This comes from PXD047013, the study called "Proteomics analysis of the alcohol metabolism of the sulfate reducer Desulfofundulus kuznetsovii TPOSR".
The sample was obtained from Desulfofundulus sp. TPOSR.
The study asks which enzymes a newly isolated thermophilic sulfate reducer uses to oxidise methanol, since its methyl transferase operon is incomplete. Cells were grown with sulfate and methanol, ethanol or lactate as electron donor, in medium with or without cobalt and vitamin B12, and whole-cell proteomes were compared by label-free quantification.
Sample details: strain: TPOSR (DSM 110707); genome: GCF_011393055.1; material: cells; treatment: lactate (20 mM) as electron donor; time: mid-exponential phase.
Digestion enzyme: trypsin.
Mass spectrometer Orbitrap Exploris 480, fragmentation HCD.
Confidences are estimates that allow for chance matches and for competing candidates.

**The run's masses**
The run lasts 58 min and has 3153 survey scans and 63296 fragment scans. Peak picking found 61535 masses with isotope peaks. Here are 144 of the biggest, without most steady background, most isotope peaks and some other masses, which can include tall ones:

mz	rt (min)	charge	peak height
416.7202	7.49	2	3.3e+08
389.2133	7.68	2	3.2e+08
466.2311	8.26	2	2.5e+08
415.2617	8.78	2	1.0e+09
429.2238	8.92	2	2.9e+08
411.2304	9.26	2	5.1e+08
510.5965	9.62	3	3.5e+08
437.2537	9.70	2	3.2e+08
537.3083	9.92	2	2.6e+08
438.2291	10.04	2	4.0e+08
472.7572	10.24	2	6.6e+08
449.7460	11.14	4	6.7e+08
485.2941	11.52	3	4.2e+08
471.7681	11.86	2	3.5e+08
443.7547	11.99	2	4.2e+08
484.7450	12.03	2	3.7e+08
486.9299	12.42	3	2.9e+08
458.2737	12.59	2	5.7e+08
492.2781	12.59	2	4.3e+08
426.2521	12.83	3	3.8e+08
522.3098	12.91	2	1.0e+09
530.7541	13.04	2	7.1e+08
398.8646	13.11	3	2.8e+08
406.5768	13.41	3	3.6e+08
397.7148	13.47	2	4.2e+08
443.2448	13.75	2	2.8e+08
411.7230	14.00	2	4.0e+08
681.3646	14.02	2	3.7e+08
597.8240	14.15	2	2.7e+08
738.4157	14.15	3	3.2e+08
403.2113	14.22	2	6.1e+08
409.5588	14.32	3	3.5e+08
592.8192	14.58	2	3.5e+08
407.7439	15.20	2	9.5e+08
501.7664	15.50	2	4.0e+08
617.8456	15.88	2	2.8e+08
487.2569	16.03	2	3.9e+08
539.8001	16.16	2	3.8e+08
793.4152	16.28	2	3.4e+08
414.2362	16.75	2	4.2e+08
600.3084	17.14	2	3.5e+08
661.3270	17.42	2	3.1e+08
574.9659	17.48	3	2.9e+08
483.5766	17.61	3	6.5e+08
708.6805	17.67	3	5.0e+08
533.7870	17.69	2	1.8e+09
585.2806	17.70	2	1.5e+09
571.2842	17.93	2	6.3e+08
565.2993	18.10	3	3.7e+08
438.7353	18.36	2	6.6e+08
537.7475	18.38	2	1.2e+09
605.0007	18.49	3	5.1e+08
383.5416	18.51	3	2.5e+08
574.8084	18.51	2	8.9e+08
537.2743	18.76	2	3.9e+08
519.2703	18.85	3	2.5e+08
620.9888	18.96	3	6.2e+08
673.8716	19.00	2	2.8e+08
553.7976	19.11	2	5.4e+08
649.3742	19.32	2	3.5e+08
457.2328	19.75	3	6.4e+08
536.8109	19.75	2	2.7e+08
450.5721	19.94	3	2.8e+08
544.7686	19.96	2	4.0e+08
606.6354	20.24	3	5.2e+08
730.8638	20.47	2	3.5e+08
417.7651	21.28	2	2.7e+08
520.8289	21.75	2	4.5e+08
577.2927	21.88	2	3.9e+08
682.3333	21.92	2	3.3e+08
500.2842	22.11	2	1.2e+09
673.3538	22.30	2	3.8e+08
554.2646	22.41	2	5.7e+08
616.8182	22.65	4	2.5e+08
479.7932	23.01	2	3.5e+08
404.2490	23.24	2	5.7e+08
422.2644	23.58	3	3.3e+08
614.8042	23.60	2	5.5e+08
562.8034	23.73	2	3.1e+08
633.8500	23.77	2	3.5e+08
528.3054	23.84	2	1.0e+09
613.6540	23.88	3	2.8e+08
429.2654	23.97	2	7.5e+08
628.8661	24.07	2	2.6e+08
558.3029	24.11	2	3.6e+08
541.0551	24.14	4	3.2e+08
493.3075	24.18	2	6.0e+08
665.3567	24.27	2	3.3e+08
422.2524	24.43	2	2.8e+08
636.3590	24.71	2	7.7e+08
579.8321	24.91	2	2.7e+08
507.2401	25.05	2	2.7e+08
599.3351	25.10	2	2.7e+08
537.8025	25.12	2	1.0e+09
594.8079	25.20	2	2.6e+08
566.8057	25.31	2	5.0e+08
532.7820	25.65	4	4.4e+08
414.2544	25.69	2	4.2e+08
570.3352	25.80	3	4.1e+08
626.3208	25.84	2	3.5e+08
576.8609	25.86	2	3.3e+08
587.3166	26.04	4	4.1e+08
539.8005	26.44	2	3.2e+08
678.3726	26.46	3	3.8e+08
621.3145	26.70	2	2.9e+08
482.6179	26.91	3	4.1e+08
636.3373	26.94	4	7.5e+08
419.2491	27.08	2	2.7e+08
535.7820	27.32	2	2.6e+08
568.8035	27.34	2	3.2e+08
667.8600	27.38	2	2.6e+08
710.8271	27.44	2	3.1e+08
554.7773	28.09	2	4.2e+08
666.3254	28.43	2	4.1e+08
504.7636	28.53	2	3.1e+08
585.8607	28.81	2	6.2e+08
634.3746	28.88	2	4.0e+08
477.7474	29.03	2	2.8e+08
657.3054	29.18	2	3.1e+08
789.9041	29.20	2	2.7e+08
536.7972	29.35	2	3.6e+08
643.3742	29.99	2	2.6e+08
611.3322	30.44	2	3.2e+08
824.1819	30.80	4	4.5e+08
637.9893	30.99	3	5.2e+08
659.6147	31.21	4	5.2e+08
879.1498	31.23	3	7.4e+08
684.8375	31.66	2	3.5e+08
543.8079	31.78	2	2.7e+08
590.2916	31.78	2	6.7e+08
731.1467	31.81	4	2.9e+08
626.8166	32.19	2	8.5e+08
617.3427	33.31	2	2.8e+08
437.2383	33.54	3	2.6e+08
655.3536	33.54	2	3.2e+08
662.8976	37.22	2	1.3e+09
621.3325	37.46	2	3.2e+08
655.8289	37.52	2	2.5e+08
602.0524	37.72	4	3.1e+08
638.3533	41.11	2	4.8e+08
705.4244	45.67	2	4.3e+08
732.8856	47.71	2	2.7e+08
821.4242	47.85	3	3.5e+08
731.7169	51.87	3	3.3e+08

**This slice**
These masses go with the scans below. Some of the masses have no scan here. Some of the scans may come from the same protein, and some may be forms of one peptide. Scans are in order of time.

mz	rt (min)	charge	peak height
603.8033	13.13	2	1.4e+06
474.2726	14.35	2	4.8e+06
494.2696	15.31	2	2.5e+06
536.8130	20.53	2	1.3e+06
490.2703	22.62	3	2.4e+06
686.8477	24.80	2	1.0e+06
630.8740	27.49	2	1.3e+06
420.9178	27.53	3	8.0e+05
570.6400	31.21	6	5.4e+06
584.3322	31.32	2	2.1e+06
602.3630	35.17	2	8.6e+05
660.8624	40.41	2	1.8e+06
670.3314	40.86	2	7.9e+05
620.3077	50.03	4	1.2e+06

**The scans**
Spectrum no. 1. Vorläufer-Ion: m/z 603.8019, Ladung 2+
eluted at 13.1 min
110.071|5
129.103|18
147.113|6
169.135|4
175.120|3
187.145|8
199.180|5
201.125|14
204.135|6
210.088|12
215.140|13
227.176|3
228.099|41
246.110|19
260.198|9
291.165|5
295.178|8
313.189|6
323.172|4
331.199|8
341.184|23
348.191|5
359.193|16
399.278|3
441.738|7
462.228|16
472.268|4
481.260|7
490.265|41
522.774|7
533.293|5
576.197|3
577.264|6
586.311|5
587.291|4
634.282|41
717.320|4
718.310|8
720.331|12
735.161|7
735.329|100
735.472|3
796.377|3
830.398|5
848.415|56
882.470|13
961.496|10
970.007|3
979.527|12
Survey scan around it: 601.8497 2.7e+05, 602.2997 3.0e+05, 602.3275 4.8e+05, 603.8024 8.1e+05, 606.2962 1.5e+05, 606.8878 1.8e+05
Sequences that fit:
1. GSTLITGDNGSGK (prob. 99%)
Protein: Uncharacterized protein YPO0396 (SAMN02745219_02383, A0A1M6INZ1, Desulfofundulus thermosubterraneus)
Assignments: y1 (147.113) | y2 (204.135) | y3 (291.165) | y4 (348.191) | y5 (462.228) | y6 (577.264) | y7 (634.282) | y8 (735.329) | y9 (848.415) | y10 (961.496) | y10^2 (481.260) | b3 (246.110) | b4 (359.193) | y1-H2O (129.103) | y8-H2O (717.320) | y8-NH3 (718.310) | y9-H2O (830.398) | y11-H2O^2 (522.774) | b3-H2O (228.099) | b4-H2O (341.184) | a4 (331.199) | internal TL-CO (187.145) | internal LI-CO (199.180) | internal TL (215.140) | internal LI (227.176)

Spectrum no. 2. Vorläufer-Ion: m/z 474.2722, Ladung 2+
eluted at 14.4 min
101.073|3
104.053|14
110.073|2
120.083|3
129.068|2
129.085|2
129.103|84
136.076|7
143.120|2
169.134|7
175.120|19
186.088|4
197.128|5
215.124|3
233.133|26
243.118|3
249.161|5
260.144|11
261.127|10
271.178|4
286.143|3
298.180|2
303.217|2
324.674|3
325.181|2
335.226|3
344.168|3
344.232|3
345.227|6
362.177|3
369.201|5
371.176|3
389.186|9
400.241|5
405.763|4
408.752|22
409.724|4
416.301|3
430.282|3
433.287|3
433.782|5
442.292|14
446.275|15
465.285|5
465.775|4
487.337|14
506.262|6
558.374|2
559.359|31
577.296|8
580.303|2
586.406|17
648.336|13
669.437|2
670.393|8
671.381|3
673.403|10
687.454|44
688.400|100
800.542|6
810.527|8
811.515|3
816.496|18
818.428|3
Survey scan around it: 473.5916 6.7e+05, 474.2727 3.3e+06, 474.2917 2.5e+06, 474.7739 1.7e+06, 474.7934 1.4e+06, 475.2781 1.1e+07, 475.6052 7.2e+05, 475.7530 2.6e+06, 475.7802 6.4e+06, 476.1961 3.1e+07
Sequences that fit:
1. MKELTGIR (prob. 99%)
Protein: Uncharacterized protein YPO0396 (SAMN02745219_02383, A0A1M6INZ1, Desulfofundulus thermosubterraneus)
Assignments: y1 (175.120) | y3 (345.227) | y4 (446.275) | y5 (559.359) | y6 (688.400) | y7 (816.496) | y7^2 (408.752) | b2 (260.144) | b3 (389.186) | y2-NH3 (271.178) | y6-H2O (670.393) | y6-NH3 (671.381) | y7-NH3^2 (400.241) | b2-NH3 (243.118) | b3-H2O (371.176) | immonium M (104.053)
Likely also present: M(+15.99)LTVAIKR, 2+, precursor 474.29. Ions: b2 (261.127) | y2 (303.217) | b3 (362.177) | y3 (416.301) | y4 (487.337) | y5 (586.406) | y6 (687.454) | y7 (800.542)

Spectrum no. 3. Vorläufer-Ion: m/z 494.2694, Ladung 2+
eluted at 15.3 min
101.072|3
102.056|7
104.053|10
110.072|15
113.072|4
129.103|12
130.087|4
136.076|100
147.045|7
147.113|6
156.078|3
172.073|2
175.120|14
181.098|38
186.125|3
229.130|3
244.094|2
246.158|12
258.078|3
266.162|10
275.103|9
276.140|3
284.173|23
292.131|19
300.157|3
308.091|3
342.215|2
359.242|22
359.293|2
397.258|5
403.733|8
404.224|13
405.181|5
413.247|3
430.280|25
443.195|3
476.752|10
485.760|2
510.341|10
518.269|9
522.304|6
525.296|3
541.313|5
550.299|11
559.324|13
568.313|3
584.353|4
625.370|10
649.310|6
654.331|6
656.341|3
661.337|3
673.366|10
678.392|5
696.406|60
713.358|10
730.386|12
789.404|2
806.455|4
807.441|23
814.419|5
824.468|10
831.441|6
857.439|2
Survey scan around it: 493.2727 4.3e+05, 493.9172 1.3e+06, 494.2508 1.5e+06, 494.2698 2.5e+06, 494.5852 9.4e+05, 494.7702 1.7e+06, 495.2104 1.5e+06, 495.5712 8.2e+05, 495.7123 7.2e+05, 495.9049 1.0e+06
Sequences that fit:
1. YQADLLHK (prob. 99%)
Protein: Uncharacterized protein YPO0396 (SAMN02745219_02383, A0A1M6INZ1, Desulfofundulus thermosubterraneus)
Assignments: y1 (147.113) | y2 (284.173) | y3 (397.258) | y4 (510.341) | y5 (625.370) | y6 (696.406) | y7 (824.468) | b2 (292.131) | y1-H2O (129.103) | y1-NH3 (130.087) | y2-H2O (266.162) | y6-H2O (678.392) | y7-H2O (806.455) | y7-NH3 (807.441) | y7-H2O^2 (403.733) | y7-NH3^2 (404.224) | b2-NH3 (275.103) | prec-NH3^2 (485.760) | internal ADL (300.157) | immonium Q (101.072) | immonium H (110.072) | immonium Y (136.076)
Likely also present: M(+15.99)KELMTGNEAIAR, 3+, precursor 493.92. Ions: y1 (175.120) | y2 (246.158) | b2 (276.140) | y3 (359.242) | b3 (405.181) | y4 (430.280) | b4 (518.269) | y5 (559.324) | b5 (649.310) | y6 (673.366) | y7 (730.386) | y8 (831.441)

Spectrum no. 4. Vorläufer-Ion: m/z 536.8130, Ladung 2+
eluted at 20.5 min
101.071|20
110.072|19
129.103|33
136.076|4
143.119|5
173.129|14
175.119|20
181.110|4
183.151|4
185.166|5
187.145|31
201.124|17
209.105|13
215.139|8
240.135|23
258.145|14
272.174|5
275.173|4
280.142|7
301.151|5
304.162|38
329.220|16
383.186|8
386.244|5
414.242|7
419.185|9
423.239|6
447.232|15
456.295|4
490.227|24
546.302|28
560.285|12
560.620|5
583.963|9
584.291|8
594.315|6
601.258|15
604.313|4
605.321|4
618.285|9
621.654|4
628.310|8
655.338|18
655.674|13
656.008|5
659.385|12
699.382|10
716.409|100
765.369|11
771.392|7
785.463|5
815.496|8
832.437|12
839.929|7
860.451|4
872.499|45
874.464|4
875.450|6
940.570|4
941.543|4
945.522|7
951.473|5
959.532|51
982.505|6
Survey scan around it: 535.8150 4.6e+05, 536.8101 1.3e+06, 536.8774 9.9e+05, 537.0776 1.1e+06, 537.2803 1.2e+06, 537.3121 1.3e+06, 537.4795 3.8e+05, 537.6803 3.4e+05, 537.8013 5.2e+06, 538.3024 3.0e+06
Sequences that fit:
1. ISGVGLVNTGR (prob. 99%)
Protein: Uncharacterized protein YPO0396 (SAMN02745219_02383, A0A1M6INZ1, Desulfofundulus thermosubterraneus)
Assignments: y1 (175.119) | y4 (447.232) | y5 (546.302) | y6 (659.385) | y7 (716.409) | y9 (872.499) | y10 (959.532) | b2 (201.124) | b3 (258.145) | y7-NH3 (699.382) | b3-H2O (240.135) | a2 (173.129) | internal SGVG (301.151)

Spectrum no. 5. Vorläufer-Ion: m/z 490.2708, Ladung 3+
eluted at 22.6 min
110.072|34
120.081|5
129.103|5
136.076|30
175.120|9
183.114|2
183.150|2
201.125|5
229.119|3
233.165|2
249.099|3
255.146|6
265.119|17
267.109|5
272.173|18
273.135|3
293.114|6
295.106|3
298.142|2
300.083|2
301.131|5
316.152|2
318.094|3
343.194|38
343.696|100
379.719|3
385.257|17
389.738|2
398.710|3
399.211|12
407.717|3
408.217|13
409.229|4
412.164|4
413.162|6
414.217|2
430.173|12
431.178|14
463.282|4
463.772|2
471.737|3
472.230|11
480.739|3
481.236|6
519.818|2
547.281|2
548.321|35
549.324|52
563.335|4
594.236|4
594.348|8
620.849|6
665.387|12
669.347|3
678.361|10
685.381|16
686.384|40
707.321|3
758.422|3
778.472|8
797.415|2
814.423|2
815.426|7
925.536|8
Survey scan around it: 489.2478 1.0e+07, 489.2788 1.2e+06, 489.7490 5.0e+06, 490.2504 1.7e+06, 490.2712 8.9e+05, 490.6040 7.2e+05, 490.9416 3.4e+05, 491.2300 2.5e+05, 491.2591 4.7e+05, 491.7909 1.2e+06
Sequences that fit:
1. LDDSLFLAGKHPR (prob. 99%)
Protein: Uncharacterized protein YPO0396 (SAMN02745219_02383, A0A1M6INZ1, Desulfofundulus thermosubterraneus)
Assignments: y1 (175.120) | y2 (272.173) | y3 (409.229) | y5 (594.348) | y6 (665.387) | y7 (778.472) | y7^2 (389.738) | y8 (925.536) | y9^2 (519.818) | y10^2 (563.335) | y11^2 (620.849) | y12^2 (678.361) | b2 (229.119) | b4 (431.178) | y2-NH3 (255.146) | y12-H2O^2 (669.347) | b4-H2O (413.162) | a2 (201.125) | a3 (316.152) | internal DDS-H2O (300.083) | internal DDS (318.094) | immonium H (110.072) | immonium F (120.081)

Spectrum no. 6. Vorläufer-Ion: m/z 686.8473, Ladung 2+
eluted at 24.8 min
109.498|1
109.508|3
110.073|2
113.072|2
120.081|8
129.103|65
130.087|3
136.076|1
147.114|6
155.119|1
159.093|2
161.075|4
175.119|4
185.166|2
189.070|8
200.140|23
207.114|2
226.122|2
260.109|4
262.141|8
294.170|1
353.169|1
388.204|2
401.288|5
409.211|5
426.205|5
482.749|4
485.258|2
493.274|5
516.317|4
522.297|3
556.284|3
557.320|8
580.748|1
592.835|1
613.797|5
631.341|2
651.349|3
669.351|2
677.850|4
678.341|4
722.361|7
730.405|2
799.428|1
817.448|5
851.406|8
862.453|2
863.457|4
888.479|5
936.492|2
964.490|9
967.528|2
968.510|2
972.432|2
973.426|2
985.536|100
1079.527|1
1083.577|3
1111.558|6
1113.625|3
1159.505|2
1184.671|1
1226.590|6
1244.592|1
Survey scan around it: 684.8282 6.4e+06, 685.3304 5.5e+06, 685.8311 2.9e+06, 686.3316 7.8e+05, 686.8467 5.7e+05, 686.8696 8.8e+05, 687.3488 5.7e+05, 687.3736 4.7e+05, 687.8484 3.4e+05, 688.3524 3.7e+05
Sequences that fit:
1. HREALDELFDK (prob. 99%)
Protein: Uncharacterized protein YPO0396 (SAMN02745219_02383, A0A1M6INZ1, Desulfofundulus thermosubterraneus)
Assignments: y1 (147.114) | y2 (262.141) | y3 (409.211) | y4 (522.297) | y9 (1079.527) | b2 (294.170) | b6 (722.361) | b7 (851.406) | b7^2 (426.205) | b8 (964.490) | b8^2 (482.749) | b9 (1111.558) | b9^2 (556.284) | b10 (1226.590) | b10^2 (613.797) | y1-H2O (129.103) | y1-NH3 (130.087) | b6-NH3^2 (353.169) | a8 (936.492) | prec-H2O^2 (677.850) | prec-NH3^2 (678.341) | immonium H (110.073) | immonium F (120.081)

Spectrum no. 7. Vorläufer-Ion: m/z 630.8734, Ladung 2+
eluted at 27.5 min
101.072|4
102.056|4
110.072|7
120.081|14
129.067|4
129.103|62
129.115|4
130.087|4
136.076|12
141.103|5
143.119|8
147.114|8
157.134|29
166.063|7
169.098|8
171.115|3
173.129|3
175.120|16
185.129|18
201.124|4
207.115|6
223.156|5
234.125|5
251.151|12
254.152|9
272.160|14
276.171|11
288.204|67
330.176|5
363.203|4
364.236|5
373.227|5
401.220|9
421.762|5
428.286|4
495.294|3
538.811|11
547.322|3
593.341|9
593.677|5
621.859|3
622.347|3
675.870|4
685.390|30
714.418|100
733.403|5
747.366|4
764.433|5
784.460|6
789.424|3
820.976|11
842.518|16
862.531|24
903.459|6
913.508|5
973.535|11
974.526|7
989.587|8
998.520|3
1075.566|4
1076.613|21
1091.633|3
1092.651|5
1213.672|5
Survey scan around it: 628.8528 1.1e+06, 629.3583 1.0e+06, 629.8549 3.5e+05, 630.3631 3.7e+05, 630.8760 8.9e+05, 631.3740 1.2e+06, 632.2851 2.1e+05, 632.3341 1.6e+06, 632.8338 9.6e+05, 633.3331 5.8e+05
Sequences that fit:
1. AISFKPITDIR (prob. 99%)
Protein: Uncharacterized protein YPO0396 (SAMN02745219_02383, A0A1M6INZ1, Desulfofundulus thermosubterraneus)
Assignments: y1 (175.120) | y2 (288.204) | y6 (714.418) | y7 (842.518) | y7^2 (421.762) | y8 (989.587) | y8^2 (495.294) | y9 (1076.613) | y9^2 (538.811) | b2 (185.129) | b3 (272.160) | b5 (547.322) | b9 (973.535) | b3-H2O (254.152) | b4-H2O (401.220) | a2 (157.134) | prec-H2O^2 (621.859) | internal IS-CO (173.129) | internal IS (201.124) | internal FK (276.171) | internal SFK (363.203) | internal FKP (373.227) | immonium F (120.081) | immonium R (129.115)

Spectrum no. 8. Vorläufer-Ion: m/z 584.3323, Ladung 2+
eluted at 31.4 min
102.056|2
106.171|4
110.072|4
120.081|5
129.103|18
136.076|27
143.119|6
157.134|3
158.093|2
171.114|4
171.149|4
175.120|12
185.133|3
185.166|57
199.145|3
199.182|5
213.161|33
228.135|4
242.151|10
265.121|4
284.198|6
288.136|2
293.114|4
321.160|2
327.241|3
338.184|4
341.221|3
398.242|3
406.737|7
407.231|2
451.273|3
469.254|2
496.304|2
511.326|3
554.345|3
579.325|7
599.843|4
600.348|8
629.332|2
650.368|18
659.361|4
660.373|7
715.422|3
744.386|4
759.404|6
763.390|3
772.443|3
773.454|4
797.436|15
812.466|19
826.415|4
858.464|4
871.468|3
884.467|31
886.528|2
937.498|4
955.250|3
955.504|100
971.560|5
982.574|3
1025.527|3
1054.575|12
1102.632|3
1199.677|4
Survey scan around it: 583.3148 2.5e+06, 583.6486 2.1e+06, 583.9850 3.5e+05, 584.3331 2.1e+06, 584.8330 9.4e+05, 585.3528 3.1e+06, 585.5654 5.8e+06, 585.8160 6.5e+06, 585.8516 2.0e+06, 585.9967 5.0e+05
Sequences that fit:
1. IVASFAQLYR (prob. 99%)
Protein: Uncharacterized protein YPO0396 (SAMN02745219_02383, A0A1M6INZ1, Desulfofundulus thermosubterraneus)
Assignments: y1 (175.120) | y2 (338.184) | y3 (451.273) | y4 (579.325) | y5 (650.368) | y6 (797.436) | y7 (884.467) | y8 (955.504) | y9 (1054.575) | b2 (213.161) | b3 (284.198) | y1-NH3 (158.093) | y2-NH3 (321.160) | y8-H2O (937.498) | y8-H2O^2 (469.254) | b8-H2O (812.466) | a2 (185.166) | internal VA-CO (143.119) | internal VA (171.114) | internal QL (242.151) | immonium F (120.081) | immonium Y (136.076)

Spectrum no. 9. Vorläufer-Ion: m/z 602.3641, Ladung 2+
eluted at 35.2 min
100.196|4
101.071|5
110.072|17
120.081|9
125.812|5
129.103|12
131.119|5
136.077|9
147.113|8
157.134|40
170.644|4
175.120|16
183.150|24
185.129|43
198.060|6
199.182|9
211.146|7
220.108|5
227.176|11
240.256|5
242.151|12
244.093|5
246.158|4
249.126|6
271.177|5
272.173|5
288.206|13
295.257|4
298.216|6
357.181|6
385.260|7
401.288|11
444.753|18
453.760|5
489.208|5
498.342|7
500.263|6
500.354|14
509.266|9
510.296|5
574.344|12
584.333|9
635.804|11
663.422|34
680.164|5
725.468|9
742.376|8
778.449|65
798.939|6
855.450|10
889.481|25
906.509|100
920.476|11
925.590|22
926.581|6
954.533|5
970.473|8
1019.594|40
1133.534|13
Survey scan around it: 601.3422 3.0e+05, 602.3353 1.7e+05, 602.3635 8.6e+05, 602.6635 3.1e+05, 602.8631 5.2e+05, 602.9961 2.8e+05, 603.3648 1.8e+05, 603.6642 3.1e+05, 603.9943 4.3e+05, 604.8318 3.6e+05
Sequences that fit:
1. ALIQDYVILR (prob. 99%)
Protein: Uncharacterized protein YPO0396 (SAMN02745219_02383, A0A1M6INZ1, Desulfofundulus thermosubterraneus)
Assignments: y1 (175.120) | y2 (288.206) | y3 (401.288) | y4 (500.354) | y5 (663.422) | y6 (778.449) | y7 (906.509) | y7^2 (453.760) | y8 (1019.594) | y8^2 (510.296) | b2 (185.129) | b3 (298.216) | y2-NH3 (271.177) | y7-NH3 (889.481) | y7-H2O^2 (444.753) | a2 (157.134) | internal LI-CO (199.182) | internal LI (227.176) | internal IQ (242.151) | internal QD (244.093) | internal IQD (357.181) | immonium Q (101.071) | immonium Y (136.077)

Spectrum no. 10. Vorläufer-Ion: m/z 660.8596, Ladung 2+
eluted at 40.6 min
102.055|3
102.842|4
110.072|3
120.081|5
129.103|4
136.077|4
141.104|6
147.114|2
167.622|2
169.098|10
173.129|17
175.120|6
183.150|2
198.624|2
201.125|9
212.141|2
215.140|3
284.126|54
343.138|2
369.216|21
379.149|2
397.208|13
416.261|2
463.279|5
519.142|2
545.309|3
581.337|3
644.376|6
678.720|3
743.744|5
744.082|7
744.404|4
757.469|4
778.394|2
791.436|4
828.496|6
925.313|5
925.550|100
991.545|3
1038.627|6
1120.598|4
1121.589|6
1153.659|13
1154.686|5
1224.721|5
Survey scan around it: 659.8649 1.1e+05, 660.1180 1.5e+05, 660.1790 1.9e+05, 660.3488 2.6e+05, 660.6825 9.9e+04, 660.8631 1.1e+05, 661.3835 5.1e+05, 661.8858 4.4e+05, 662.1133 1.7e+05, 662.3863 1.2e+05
Sequences that fit: not identified

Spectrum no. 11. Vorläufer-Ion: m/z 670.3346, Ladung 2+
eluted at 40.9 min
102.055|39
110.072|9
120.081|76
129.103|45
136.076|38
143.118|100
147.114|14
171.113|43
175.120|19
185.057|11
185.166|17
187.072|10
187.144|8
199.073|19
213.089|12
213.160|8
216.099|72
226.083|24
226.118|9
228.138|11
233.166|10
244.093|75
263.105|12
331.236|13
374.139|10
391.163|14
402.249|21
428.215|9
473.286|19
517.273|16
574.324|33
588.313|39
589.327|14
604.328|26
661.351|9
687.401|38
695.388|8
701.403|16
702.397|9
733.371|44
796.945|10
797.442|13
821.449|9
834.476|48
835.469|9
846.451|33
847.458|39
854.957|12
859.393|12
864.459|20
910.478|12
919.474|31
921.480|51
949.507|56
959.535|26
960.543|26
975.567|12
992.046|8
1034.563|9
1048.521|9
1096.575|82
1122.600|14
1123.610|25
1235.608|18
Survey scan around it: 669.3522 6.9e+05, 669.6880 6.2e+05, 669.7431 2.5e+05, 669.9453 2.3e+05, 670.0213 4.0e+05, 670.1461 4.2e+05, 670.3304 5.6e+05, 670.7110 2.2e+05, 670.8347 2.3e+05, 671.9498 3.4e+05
Sequences that fit:
1. NEFDFLNEALK (prob. 99%)
Protein: Uncharacterized protein YPO0396 (SAMN02745219_02383, A0A1M6INZ1, Desulfofundulus thermosubterraneus)
Assignments: y1 (147.114) | y3 (331.236) | y5 (574.324) | y6 (687.401) | y7 (834.476) | y8 (949.507) | y9 (1096.575) | b2 (244.093) | b3 (391.163) | y1-H2O (129.103) | b2-H2O (226.083) | b3-NH3 (374.139) | a2 (216.099) | internal LNEA (428.215) | immonium E (102.055) | immonium F (120.081)
Likely also present: AVEDGGLNKYLLEMANIR, 3+, precursor 669.35. Ions: b2 (171.113) | y1 (175.120) | y3 (402.249) | y4 (473.286) | y5 (604.328) | y6 (733.371) | y7 (846.451) | y8 (959.535) | y9 (1122.600)

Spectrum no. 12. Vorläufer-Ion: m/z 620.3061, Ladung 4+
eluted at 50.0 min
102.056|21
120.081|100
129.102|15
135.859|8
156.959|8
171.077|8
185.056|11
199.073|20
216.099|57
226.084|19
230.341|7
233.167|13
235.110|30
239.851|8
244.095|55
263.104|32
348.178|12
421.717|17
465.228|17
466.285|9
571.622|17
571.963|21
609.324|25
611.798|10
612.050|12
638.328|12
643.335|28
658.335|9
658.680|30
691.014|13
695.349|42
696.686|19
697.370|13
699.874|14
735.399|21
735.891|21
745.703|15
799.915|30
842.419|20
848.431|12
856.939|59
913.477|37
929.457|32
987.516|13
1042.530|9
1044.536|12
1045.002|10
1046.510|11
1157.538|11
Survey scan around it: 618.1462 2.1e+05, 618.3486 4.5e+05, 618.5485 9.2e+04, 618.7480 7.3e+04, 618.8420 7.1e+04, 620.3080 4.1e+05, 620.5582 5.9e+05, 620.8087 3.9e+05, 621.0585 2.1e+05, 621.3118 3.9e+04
Sequences that fit:
1. NEFDFLNEALKDISFGGDKYR (prob. 99%)
Protein: Uncharacterized protein YPO0396 (SAMN02745219_02383, A0A1M6INZ1, Desulfofundulus thermosubterraneus)
Assignments: y3 (466.285) | y5 (638.328) | y6 (695.349) | y6^2 (348.178) | y7 (842.419) | y7^2 (421.717) | y8 (929.457) | y8^2 (465.228) | y9 (1042.530) | y10 (1157.538) | y11^2 (643.335) | y12^2 (699.874) | y13^2 (735.399) | y14^2 (799.915) | y15^2 (856.939) | y15^3 (571.622) | y16^2 (913.477) | y16^3 (609.324) | y17^3 (658.335) | y18^2 (1044.536) | y18^3 (696.686) | y19^3 (745.703) | b2 (244.095) | y15-NH3^2 (848.431) | b2-H2O (226.084) | a2 (216.099) | internal SF (235.110) | internal FD (263.104) | immonium E (102.056) | immonium F (120.081)

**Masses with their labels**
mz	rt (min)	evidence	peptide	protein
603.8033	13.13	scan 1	GSTLITGDNGSGK	Uncharacterized protein YPO0396 (A0A1M6INZ1)
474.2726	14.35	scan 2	MKELTGIR	Uncharacterized protein YPO0396 (A0A1M6INZ1)
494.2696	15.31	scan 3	YQADLLHK	Uncharacterized protein YPO0396 (A0A1M6INZ1)
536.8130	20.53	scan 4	ISGVGLVNTGR	Uncharacterized protein YPO0396 (A0A1M6INZ1)
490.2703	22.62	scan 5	LDDSLFLAGKHPR	Uncharacterized protein YPO0396 (A0A1M6INZ1)
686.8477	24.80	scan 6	HREALDELFDK	Uncharacterized protein YPO0396 (A0A1M6INZ1)
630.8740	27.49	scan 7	AISFKPITDIR	Uncharacterized protein YPO0396 (A0A1M6INZ1)
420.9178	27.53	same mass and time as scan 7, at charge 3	AISFKPITDIR	Uncharacterized protein YPO0396 (A0A1M6INZ1)
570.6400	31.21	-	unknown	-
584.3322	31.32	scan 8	IVASFAQLYR	Uncharacterized protein YPO0396 (A0A1M6INZ1)
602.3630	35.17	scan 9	ALIQDYVILR	Uncharacterized protein YPO0396 (A0A1M6INZ1)
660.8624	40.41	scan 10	unknown	-
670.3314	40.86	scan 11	NEFDFLNEALK	Uncharacterized protein YPO0396 (A0A1M6INZ1)
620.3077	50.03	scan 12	NEFDFLNEALKDISFGGDKYR	Uncharacterized protein YPO0396 (A0A1M6INZ1)

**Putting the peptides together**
- Scans 1, 2, 3, 4, 5, 6, 7, 8, 9, 11 and 12: 11 peptides of Uncharacterized protein YPO0396 (SAMN02745219_02383, A0A1M6INZ1, Desulfofundulus thermosubterraneus). These scans cover residues 1-8, 24-36, 136-148, 171-178, 193-203, 262-271, 552-562, 900-920, 957-967 and 1026-1035 of its 1128 residues.